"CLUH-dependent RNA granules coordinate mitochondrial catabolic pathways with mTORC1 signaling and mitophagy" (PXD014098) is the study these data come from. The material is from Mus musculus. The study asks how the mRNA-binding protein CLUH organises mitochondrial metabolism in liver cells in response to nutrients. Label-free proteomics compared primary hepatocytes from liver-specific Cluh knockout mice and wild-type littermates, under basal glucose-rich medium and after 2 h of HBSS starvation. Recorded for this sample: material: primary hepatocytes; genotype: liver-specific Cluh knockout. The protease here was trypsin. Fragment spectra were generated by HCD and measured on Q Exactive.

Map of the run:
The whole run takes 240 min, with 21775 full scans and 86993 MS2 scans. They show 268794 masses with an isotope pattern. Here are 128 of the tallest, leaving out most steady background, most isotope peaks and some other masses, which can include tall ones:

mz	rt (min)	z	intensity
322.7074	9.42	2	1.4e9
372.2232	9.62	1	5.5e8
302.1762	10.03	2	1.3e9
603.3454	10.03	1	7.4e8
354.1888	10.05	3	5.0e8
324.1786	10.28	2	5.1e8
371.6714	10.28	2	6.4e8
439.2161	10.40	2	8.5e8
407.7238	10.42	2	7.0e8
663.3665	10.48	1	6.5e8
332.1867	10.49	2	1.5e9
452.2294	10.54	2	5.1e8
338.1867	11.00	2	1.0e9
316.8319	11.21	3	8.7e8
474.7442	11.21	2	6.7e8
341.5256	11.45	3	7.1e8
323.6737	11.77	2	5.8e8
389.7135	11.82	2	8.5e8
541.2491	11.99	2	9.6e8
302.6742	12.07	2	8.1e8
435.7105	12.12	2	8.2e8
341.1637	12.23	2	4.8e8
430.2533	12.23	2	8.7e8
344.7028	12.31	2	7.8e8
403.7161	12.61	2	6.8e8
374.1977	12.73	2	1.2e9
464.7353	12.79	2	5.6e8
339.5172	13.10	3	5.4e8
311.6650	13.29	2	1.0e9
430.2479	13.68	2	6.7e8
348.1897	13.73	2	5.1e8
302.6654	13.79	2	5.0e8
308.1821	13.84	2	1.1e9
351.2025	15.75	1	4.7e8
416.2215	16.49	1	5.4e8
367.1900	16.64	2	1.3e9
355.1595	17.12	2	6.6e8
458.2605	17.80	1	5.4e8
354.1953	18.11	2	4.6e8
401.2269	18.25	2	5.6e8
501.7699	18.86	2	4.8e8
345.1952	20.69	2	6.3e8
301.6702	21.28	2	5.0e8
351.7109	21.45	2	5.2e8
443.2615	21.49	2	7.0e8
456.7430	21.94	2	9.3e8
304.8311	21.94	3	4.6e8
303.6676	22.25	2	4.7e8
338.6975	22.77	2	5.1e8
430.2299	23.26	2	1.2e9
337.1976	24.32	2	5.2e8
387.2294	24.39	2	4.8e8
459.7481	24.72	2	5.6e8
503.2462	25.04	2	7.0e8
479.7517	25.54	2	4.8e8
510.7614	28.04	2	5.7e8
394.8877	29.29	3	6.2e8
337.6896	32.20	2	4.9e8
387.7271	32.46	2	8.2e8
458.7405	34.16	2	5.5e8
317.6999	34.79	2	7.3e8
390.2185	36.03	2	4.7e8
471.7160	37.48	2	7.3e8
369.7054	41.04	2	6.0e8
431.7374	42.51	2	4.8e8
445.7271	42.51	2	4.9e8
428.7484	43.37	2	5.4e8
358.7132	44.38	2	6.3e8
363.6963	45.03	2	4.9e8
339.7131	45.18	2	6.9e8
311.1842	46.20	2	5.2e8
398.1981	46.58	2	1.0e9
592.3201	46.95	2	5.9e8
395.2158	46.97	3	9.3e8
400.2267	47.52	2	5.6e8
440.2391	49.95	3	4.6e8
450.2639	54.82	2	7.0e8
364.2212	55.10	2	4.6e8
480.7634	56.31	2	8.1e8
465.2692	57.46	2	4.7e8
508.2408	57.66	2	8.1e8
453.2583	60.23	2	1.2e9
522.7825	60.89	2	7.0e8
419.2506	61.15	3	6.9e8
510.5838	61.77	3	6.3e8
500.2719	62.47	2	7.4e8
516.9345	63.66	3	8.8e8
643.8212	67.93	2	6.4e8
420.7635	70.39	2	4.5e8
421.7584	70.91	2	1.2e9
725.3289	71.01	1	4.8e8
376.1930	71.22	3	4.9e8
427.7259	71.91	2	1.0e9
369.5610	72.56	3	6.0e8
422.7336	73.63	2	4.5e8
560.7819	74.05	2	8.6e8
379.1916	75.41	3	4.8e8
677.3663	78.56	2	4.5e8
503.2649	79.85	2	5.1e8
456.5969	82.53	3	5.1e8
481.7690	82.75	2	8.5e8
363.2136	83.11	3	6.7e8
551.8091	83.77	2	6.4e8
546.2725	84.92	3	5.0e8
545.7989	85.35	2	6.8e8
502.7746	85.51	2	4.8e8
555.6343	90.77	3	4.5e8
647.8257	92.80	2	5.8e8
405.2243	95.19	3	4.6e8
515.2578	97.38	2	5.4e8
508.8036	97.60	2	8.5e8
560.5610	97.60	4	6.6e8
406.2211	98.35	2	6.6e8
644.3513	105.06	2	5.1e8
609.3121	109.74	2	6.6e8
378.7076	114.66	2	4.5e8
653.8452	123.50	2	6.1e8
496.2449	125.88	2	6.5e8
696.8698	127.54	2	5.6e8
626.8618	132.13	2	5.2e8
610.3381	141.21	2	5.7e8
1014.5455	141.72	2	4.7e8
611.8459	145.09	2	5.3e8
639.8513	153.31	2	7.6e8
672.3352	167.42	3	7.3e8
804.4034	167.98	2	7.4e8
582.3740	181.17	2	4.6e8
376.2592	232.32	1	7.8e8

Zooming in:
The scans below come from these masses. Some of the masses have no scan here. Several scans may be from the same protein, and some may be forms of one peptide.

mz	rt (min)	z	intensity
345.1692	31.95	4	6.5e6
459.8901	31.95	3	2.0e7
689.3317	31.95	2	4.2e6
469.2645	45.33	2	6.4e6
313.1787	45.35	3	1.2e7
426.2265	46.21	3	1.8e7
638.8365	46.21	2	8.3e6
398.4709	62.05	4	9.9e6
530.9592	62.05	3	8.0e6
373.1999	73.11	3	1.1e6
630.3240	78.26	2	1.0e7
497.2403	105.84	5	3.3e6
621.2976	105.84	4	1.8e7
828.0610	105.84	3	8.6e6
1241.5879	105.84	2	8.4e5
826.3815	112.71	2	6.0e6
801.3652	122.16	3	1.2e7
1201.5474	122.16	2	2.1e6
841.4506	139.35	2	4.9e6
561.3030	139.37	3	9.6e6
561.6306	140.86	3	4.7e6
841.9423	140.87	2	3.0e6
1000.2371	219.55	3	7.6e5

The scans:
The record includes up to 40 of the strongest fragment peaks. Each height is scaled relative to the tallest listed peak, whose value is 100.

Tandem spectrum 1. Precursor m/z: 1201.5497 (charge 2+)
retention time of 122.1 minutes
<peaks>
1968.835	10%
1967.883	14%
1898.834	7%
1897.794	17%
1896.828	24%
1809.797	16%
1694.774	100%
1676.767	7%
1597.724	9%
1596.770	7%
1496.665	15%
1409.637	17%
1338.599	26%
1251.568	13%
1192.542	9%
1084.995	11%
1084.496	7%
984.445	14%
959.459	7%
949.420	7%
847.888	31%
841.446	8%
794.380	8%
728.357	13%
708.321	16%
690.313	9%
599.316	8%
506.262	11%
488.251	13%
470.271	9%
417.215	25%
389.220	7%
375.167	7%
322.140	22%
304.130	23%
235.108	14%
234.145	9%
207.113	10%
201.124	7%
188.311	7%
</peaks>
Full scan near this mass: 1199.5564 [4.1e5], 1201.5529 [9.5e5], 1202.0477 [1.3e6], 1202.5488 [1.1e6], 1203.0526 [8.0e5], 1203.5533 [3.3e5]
What each peak is:
234.145  y2
470.271  y4
599.316  y5
728.357  y6
841.446  y7
1251.568  y10
1338.599  y11
1409.637  y12
1496.665  y13
1597.724  y14
1694.774  y15
847.888  y15++
1809.797  y16
1896.828  y17
1967.883  y18
984.445  y18++
1084.496  y20++
235.108  b2
322.140  b3
506.262  b5
708.321  b7
1676.767  y15-H2O
304.130  b3-H2O
417.215  b4-H2O
488.251  b5-H2O
690.313  b7-H2O
207.113  a2
1192.542  precursor-H2O++
201.124  int SI
1084.995  y20++ isotope
Best candidate: SFSIASDPTSASSC(+57.02)YLEEHVSK [firm, 99%]
Source protein: Cytochrome P450 1A2 (Cyp1a2, P00186) (or a close relative)

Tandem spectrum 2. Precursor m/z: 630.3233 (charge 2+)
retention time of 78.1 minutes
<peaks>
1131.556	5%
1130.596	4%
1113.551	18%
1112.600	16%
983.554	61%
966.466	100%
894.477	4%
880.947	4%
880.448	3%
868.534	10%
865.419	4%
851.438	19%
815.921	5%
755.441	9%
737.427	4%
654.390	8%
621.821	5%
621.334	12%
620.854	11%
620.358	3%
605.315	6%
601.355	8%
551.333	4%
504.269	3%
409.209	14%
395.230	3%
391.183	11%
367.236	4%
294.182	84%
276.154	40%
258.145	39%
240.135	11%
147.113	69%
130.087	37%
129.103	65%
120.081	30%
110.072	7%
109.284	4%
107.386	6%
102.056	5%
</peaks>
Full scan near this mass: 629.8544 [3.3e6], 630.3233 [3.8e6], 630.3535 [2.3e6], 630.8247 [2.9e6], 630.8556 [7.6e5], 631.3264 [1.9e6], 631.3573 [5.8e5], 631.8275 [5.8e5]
What each peak is:
147.113  y1
294.182  y2
409.209  y3
865.419  y7
395.230  b4
551.333  b5
851.438  b8
966.466  b9
129.103  y1-H2O
130.087  y1-NH3
1130.596  y10-H2O
367.236  a4
120.081  F immonium
Best candidate: (-17.03)-QALVRQGDDFK [firm, 99%]
Source protein: Cytochrome P450 1A2 (Cyp1a2, P00186) (or a close relative)
Probable co-eluting peptide: AARELLTLDEK (2+, m/z 629.85): y2 276.154, y3 391.183, y4 504.269, y5 605.315, b6 654.390, b7 755.441, b9 983.554, b10 1112.600

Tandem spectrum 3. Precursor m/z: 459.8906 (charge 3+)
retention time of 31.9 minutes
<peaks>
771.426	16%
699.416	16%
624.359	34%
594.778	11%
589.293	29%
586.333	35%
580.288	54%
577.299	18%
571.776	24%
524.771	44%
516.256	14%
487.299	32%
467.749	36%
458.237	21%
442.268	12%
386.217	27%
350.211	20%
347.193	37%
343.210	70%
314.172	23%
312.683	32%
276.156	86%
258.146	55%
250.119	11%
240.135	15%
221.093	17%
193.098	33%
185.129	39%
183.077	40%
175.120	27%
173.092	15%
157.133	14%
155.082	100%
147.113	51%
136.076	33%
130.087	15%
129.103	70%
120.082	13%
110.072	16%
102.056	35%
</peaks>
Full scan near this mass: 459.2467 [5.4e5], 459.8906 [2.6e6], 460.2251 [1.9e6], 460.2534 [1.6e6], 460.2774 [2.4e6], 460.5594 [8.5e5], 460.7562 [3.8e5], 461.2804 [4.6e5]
What each peak is:
147.113  y1
487.299  y4
624.359  y5
312.683  y5++
771.426  y6
386.217  y6++
467.749  y7++
524.771  y8++
589.293  y9++
129.103  y1-H2O
130.087  y1-NH3
516.256  y8-NH3++
580.288  y9-H2O++
183.077  b2-H2O
102.056  a1
173.092  a2
110.072  H immonium
120.082  F immonium
136.076  Y immonium
Best candidate: EAENYFHSRPK [firm, 99%]
Source protein: Pyridoxine-5'-phosphate oxidase (Pnpo, Q91XF0)

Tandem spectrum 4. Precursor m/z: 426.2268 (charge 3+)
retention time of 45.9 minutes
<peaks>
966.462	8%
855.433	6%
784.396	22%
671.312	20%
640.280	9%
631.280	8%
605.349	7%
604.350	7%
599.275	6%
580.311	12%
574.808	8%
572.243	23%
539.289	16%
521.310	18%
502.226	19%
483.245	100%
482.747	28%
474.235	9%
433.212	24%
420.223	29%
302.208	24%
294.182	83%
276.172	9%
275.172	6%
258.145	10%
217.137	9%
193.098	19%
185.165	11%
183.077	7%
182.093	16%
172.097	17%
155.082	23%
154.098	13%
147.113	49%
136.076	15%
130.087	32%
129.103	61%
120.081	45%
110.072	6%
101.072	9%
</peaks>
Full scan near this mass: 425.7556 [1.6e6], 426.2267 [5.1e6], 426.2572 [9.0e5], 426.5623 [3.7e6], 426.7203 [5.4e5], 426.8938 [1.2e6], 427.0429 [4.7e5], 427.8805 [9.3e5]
What each peak is:
147.113  y1
294.182  y2
433.212  y7++
482.747  y8++
539.289  y9++
574.808  y10++
129.103  y1-H2O
130.087  y1-NH3
474.235  y8-NH3++
182.093  b2-H2O
183.077  b2-NH3
276.172  b5-NH3++
966.462  b9-NH3
483.245  b9-H2O++
101.072  a1
420.223  precursor-H2O+++
120.081  F immonium
Best candidate: QALVRQGDDFK [firm, 99%]
Source protein: Cytochrome P450 1A2 (Cyp1a2, P00186) (or a close relative)

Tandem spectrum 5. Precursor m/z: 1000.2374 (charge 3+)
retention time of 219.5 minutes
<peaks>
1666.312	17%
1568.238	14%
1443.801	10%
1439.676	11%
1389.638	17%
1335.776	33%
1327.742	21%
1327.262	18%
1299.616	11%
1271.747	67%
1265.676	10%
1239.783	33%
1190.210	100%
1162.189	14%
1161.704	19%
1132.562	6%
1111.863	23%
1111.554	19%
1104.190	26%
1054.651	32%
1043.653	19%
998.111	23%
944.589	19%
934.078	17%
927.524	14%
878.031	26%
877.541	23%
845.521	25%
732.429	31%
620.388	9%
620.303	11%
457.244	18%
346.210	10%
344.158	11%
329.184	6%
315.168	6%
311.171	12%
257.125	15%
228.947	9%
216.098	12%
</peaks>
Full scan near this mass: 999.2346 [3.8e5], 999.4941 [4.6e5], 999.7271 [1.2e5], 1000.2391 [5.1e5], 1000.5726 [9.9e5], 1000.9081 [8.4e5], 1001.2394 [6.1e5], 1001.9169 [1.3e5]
What each peak is:
732.429  y7
845.521  y8
944.589  y9
1043.653  y10
1239.783  y12
620.388  y12++
877.541  y17++
934.078  y18++
998.111  y19++
1054.651  y20++
1104.190  y21++
1161.704  y22++
1190.210  y23++
1271.747  y24++
1335.776  y25++
329.184  b3
457.244  b4
620.303  b5
1132.562  b10
1327.262  y25-NH3++
311.171  b3-H2O
216.098  int SQ
257.125  int QQ
344.158  int SQQ
Best candidate: LSQQYGDVLQIRIGSTPVVVLSGLNTIK [firm, 99%]
Source protein: Cytochrome P450 1A2 (Cyp1a2, P00186) (or a close relative)

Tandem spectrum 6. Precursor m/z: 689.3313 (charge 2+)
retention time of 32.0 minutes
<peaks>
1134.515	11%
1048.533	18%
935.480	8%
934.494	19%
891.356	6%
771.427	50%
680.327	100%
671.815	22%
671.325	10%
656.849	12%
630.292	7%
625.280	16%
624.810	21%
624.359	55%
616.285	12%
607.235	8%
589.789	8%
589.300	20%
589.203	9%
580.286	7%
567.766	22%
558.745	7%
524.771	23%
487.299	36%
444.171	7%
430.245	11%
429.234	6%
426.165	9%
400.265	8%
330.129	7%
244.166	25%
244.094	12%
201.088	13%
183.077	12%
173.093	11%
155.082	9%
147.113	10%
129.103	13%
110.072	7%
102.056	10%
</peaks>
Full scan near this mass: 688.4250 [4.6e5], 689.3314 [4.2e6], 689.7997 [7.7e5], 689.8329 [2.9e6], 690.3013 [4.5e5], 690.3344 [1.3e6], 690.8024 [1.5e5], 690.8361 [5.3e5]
The same neutral mass as scan 3, at another charge and at about the same time. The peaks in common include that scan's y1, y4, y5, y6, y8++ and y9++.
What each peak is:
147.113  y1
244.166  y2
400.265  y3
487.299  y4
624.359  y5
771.427  y6
934.494  y7
1048.533  y8
524.771  y8++
589.300  y9++
624.810  y10++
201.088  b2
330.129  b3
444.171  b4
607.235  b5
891.356  b7
616.285  b10++
129.103  y1-H2O
580.286  y9-H2O++
183.077  b2-H2O
426.165  b4-H2O
558.745  b9-H2O++
102.056  a1
173.093  a2
680.327  precursor-H2O++
244.094  int EN
110.072  H immonium
Best candidate: EAENYFHSRPK [firm, 99%]
Source protein: Pyridoxine-5'-phosphate oxidase (Pnpo, Q91XF0)

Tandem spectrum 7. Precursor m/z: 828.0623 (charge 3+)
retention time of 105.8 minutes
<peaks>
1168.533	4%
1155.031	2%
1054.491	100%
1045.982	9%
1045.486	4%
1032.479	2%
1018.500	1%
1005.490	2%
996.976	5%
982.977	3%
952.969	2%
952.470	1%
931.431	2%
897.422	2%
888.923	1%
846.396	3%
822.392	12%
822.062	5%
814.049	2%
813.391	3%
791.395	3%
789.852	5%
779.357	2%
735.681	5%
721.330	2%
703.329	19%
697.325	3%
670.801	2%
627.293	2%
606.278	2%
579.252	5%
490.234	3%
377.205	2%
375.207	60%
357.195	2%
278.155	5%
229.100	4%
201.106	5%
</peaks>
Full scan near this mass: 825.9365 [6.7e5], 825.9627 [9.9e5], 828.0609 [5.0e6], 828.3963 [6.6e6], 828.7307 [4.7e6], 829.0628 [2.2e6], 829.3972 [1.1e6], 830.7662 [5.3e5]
What each peak is:
278.155  y2
375.207  y3
490.234  y4
791.395  y7
952.470  y16++
579.252  b5
606.278  b10++
670.801  b11++
721.330  b12++
789.852  b13++
846.396  b14++
996.976  b17++
1054.491  b18++
1168.533  b20++
357.195  y3-H2O
931.431  b16-H2O++
1045.486  b18-H2O++
1045.982  b18-NH3++
822.062  precursor-H2O+++
822.392  precursor-NH3+++
201.106  int PM-CO
229.100  int PM
952.969  y16++ isotope
Best candidate: SYRGDREAFEETHLTSLDPMK [firm, 99%]
Source protein: Pyridoxine-5'-phosphate oxidase (Pnpo, Q91XF0)

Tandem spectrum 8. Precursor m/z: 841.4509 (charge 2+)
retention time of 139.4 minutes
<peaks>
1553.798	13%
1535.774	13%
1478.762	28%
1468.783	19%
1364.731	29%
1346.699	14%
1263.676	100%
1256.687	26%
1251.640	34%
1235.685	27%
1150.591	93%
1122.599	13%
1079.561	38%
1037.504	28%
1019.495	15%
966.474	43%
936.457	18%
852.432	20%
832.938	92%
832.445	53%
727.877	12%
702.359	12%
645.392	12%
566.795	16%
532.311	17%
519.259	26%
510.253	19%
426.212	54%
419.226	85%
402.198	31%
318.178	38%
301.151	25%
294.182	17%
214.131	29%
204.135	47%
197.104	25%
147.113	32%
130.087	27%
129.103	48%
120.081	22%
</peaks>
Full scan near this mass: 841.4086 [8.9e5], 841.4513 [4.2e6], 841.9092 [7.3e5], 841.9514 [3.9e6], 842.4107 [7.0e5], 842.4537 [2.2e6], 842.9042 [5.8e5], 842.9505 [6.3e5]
What each peak is:
147.113  y1
204.135  y2
318.178  y3
419.226  y4
532.311  y5
645.392  y6
1256.687  y11
1468.783  y13
214.131  b2
426.212  b4
702.359  b6
936.457  b8
1037.504  b9
519.259  b9++
1150.591  b10
1263.676  b11
1364.731  b12
1478.762  b13
1535.774  b14
129.103  y1-H2O
130.087  y1-NH3
301.151  y3-NH3
402.198  y4-NH3
197.104  b2-NH3
1019.495  b9-H2O
510.253  b9-H2O++
566.795  b10-H2O++
1346.699  b12-H2O
1122.599  a10
1235.685  a11
832.445  precursor-H2O++
832.938  precursor-NH3++
120.081  F immonium
Best candidate: GRPDLYSFTLITNGK [firm, 99%]
Source protein: Cytochrome P450 1A2 (Cyp1a2, P00186) (or a close relative)

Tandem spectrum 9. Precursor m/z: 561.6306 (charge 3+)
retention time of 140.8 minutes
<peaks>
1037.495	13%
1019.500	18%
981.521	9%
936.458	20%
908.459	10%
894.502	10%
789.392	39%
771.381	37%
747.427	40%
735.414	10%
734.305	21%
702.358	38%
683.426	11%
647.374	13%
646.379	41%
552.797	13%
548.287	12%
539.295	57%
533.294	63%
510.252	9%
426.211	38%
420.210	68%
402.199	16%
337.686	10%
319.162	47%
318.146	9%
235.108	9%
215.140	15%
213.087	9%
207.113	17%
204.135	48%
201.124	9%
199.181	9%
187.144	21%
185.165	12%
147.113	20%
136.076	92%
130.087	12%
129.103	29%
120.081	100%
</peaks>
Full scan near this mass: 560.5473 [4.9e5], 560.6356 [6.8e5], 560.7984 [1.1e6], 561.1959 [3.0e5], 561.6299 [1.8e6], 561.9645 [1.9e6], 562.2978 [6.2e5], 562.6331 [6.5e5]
Compared with scan 8, this peptide measures about 0.98 Da heavier. Recurring here: that scan's b4, b6, b8, y1 and y2. Shifted by that mass: scan 8's y3 to 319.162, y4 to 420.210, y5 to 533.294, y6 to 646.379.
What each peak is:
147.113  y1
204.135  y2
319.162  y3
420.210  y4
533.294  y5
646.379  y6
747.427  y7
894.502  y8
981.521  y9
426.211  b4
539.295  b5
702.358  b6
789.392  b7
936.458  b8
129.103  y1-H2O
130.087  y1-NH3
402.199  y4-H2O
771.381  b7-H2O
1019.500  b9-H2O
510.252  b9-H2O++
908.459  a8
187.144  int TL-CO
207.113  int SF-CO
213.087  int PD
215.140  int TL
235.108  int SF
120.081  F immonium
136.076  Y immonium
Best candidate: GRPDLYSFTLITN(+0.98)GK [firm, 99%]
Source protein: Cytochrome P450 1A2 (Cyp1a2, P00186) (or a close relative)

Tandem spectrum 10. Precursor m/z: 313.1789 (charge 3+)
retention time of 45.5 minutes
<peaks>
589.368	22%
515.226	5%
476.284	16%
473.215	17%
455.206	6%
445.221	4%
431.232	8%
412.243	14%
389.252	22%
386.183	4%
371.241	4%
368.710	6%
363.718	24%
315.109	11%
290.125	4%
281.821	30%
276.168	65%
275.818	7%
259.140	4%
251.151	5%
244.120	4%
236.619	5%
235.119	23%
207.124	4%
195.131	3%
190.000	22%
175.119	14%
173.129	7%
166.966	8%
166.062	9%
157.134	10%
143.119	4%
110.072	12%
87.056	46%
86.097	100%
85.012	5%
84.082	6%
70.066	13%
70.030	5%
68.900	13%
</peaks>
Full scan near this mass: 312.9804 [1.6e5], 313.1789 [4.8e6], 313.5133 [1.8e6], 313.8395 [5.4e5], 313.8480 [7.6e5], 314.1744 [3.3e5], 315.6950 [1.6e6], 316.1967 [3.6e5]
What each peak is:
175.119  y1
276.168  y2
389.252  y3
195.131  y3++
476.284  y4
589.368  y5
363.718  y6++
412.243  y7++
259.140  y2-NH3
371.241  y3-H2O
445.221  b4-NH3
87.056  a1
207.124  int PH-CO
235.119  int PH
251.151  int HL
70.066  P immonium
86.097  L/I immonium
110.072  H immonium
Best candidate: NPHLSLTR [firm, 99%]
Source protein: Cytochrome P450 1A2 (Cyp1a2, P00186) (or a close relative)

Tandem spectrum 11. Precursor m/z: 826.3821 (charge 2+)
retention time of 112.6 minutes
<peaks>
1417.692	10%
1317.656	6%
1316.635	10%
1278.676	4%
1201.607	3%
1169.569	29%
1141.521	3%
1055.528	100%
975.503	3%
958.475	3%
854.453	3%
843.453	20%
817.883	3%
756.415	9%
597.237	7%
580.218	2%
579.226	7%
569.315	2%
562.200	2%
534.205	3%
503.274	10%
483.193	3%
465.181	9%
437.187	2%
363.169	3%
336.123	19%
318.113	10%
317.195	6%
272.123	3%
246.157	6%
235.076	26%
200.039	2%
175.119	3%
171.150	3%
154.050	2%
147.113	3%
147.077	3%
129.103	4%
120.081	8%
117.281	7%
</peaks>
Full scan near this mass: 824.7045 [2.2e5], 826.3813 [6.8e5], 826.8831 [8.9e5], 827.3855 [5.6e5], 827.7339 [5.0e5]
What each peak is:
175.119  y1
246.157  y2
317.195  y3
503.274  y4
756.415  y7
843.453  y8
958.475  y9
1055.528  y10
1169.569  y11
1316.635  y12
1417.692  y13
235.076  b2
336.123  b3
483.193  b4
597.237  b5
272.123  b3-CH4SO
318.113  b3-H2O
465.181  b4-H2O
579.226  b5-H2O
363.169  int TFN
120.081  F immonium
Best candidate: SM(+15.99)TFNPDSGPVWAAR [firm, 99%]
Source protein: Cytochrome P450 1A2 (Cyp1a2, P00186) (or a close relative)

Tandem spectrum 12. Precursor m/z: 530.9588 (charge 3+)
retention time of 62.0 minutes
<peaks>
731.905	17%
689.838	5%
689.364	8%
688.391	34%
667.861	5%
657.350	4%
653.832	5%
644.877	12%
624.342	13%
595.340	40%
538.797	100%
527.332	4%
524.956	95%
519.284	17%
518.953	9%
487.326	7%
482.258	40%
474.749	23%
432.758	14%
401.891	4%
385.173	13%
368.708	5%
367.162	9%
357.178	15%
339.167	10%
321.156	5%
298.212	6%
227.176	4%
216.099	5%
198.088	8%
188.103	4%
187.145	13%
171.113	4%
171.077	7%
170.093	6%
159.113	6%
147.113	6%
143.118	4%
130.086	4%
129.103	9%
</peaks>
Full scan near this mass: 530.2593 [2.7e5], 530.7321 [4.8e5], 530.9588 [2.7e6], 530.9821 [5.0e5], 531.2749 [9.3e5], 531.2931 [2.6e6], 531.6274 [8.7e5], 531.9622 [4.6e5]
What each peak is:
147.113  y1
432.758  y6++
538.797  y8++
595.340  y9++
644.877  y10++
688.391  y11++
731.905  y12++
216.099  b2
129.103  y1-H2O
130.086  y1-NH3
198.088  b2-H2O
385.173  b4-NH3
188.103  a2
524.956  precursor-H2O+++
Best candidate: QSSVIPDREYLRK [firm, 99%]
Source protein: Pyridoxine-5'-phosphate oxidase (Pnpo, Q91XF0)

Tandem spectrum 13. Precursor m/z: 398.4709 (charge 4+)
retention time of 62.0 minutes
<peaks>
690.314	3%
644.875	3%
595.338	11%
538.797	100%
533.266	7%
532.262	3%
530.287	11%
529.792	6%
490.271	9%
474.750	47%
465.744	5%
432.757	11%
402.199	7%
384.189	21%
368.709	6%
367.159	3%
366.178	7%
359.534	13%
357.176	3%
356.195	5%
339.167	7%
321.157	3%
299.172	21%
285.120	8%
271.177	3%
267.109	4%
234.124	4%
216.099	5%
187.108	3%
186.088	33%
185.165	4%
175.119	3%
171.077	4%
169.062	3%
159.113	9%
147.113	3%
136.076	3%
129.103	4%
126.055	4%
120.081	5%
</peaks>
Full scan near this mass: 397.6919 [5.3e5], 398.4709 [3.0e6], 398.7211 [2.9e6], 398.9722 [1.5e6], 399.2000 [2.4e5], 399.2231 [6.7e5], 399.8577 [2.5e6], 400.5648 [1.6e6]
The same neutral mass as scan 12, at another charge and at about the same time. Recurring here: scan 12's b2, y1, y6++, y8++, y9++ and y10++.
What each peak is:
147.113  y1
432.757  y6++
490.271  y7++
538.797  y8++
359.534  y8+++
595.338  y9++
644.875  y10++
216.099  b2
402.199  b4
129.103  y1-H2O
529.792  y8-H2O++
530.287  y8-NH3++
285.120  b3-H2O
384.189  b4-H2O
159.113  int SV-CO
187.108  int SV
136.076  Y immonium
Best candidate: QSSVIPDREYLRK [firm, 99%]
Source protein: Pyridoxine-5'-phosphate oxidase (Pnpo, Q91XF0)

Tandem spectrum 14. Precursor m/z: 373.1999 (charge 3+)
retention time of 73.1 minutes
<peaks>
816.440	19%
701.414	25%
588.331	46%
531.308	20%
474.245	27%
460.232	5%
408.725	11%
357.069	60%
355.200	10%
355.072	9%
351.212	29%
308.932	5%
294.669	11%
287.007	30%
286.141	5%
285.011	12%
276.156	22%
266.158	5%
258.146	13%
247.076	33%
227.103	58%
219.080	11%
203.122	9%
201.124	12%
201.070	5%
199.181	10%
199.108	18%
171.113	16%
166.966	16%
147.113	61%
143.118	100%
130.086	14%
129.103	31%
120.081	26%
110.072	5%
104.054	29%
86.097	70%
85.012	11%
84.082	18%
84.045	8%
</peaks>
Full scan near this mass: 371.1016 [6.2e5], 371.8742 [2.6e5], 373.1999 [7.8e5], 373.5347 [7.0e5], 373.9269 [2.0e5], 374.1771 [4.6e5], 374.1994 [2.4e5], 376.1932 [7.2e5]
What each peak is:
147.113  y1
531.308  y4
266.158  y4++
588.331  y5
294.669  y5++
701.414  y6
351.212  y6++
816.440  y7
408.725  y7++
474.245  y8++
171.113  b2
129.103  y1-H2O
130.086  y1-NH3
143.118  a2
219.080  int MD-CO
247.076  int MD
286.141  int DLG
84.082  K-NH3 immonium
86.097  L/I immonium
104.054  M immonium
Best candidate: AVMDLGPMRK [firm, 99%]
Source protein: Pyridoxine-5'-phosphate oxidase (Pnpo, Q91XF0)

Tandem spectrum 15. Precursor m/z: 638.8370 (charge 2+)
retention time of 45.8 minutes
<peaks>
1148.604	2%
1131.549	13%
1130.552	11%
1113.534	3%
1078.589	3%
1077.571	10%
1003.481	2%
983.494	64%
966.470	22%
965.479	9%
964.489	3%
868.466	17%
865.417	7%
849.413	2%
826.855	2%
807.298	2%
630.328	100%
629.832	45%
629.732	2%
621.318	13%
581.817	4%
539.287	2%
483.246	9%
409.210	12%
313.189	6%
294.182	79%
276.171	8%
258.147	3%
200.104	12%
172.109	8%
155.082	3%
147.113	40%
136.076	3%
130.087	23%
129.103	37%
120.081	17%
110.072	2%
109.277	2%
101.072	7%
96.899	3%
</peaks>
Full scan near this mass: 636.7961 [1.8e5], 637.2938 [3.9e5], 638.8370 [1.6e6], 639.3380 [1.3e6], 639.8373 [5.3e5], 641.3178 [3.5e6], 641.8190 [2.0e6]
Same neutral mass as scan 4, in a different charge state and at about the same time. The peaks in common include that scan's y1, y2 and y9++.
What each peak is:
147.113  y1
294.182  y2
409.210  y3
865.417  y7
964.489  y8
1077.571  y9
539.287  y9++
1148.604  y10
200.104  b2
313.189  b3
868.466  b8
983.494  b9
1130.552  b10
129.103  y1-H2O
130.087  y1-NH3
276.171  b5-NH3++
965.479  b9-H2O
966.470  b9-NH3
483.246  b9-H2O++
1113.534  b10-NH3
101.072  a1
172.109  a2
629.832  precursor-H2O++
630.328  precursor-NH3++
120.081  F immonium
1131.549  b10 isotope
Best candidate: QALVRQGDDFK [firm, 99%]
Source protein: Cytochrome P450 1A2 (Cyp1a2, P00186) (or a close relative)

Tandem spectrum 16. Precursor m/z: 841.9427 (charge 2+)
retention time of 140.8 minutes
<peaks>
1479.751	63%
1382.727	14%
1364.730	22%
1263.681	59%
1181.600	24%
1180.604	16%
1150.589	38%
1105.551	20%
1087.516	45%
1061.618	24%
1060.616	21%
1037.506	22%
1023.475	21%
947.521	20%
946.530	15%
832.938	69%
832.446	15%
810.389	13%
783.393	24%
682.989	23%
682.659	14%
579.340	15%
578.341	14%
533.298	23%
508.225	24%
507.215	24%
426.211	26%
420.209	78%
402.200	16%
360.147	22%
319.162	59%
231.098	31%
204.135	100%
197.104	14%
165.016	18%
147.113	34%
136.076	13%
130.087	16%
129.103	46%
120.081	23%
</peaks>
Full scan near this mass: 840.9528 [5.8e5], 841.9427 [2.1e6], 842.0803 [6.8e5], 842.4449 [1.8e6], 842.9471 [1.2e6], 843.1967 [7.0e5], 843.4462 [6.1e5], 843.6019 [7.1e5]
The same neutral mass as scan 9, at another charge and at about the same time. Recurring here: that scan's b4, y1, y2, y3, y4 and y5.
What each peak is:
147.113  y1
204.135  y2
319.162  y3
420.209  y4
533.298  y5
426.211  b4
1037.506  b9
1150.589  b10
1263.681  b11
1364.730  b12
1479.751  b13
129.103  y1-H2O
130.087  y1-NH3
402.200  y4-H2O
197.104  b2-NH3
832.938  precursor-H2O++
120.081  F immonium
136.076  Y immonium
Best candidate: GRPDLYSFTLITN(+0.98)GK [firm, 99%]
Source protein: Cytochrome P450 1A2 (Cyp1a2, P00186) (or a close relative)

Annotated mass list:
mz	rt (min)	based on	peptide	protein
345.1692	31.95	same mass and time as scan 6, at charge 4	EAENYFHSRPK	Pnpo
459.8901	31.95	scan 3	EAENYFHSRPK	Pnpo
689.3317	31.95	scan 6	EAENYFHSRPK	Pnpo
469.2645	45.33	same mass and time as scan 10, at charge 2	NPHLSLTR	Cyp1a2 (or a close relative)
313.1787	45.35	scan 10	NPHLSLTR	Cyp1a2 (or a close relative)
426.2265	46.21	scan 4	QALVRQGDDFK	Cyp1a2 (or a close relative)
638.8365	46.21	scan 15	QALVRQGDDFK	Cyp1a2 (or a close relative)
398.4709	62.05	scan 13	QSSVIPDREYLRK	Pnpo
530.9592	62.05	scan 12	QSSVIPDREYLRK	Pnpo
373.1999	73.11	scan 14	AVMDLGPMRK	Pnpo
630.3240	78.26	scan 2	(-17.03)-QALVRQGDDFK	Cyp1a2 (or a close relative)
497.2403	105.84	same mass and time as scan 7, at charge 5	SYRGDREAFEETHLTSLDPMK	Pnpo
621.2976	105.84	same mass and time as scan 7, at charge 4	SYRGDREAFEETHLTSLDPMK	Pnpo
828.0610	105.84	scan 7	SYRGDREAFEETHLTSLDPMK	Pnpo
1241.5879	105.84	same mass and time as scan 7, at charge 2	SYRGDREAFEETHLTSLDPMK	Pnpo
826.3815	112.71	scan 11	SM(+15.99)TFNPDSGPVWAAR	Cyp1a2 (or a close relative)
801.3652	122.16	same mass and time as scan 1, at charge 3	SFSIASDPTSASSC(+57.02)YLEEHVSK	Cyp1a2 (or a close relative)
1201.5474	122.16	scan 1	SFSIASDPTSASSC(+57.02)YLEEHVSK	Cyp1a2 (or a close relative)
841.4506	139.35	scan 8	GRPDLYSFTLITNGK	Cyp1a2 (or a close relative)
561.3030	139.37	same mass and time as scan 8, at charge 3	GRPDLYSFTLITNGK	Cyp1a2 (or a close relative)
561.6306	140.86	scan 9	GRPDLYSFTLITN(+0.98)GK	Cyp1a2 (or a close relative)
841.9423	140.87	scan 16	GRPDLYSFTLITN(+0.98)GK	Cyp1a2 (or a close relative)
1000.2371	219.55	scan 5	LSQQYGDVLQIRIGSTPVVVLSGLNTIK	Cyp1a2 (or a close relative)

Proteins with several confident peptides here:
- Scans 1, 2, 4, 5, 8, 9, 10, 11, 15 and 16: 6 peptides of Cytochrome P450 1A2 (Cyp1a2, P00186). These scans cover residues 59-135 and 145-166 of its 513 residues. Each could also come from a close relative.
- Scans 3, 6, 7, 12, 13 and 14: 4 peptides of Pyridoxine-5'-phosphate oxidase (Pnpo, Q91XF0). These scans cover residues 30-60, 153-163 and 174-186 of its 261 residues.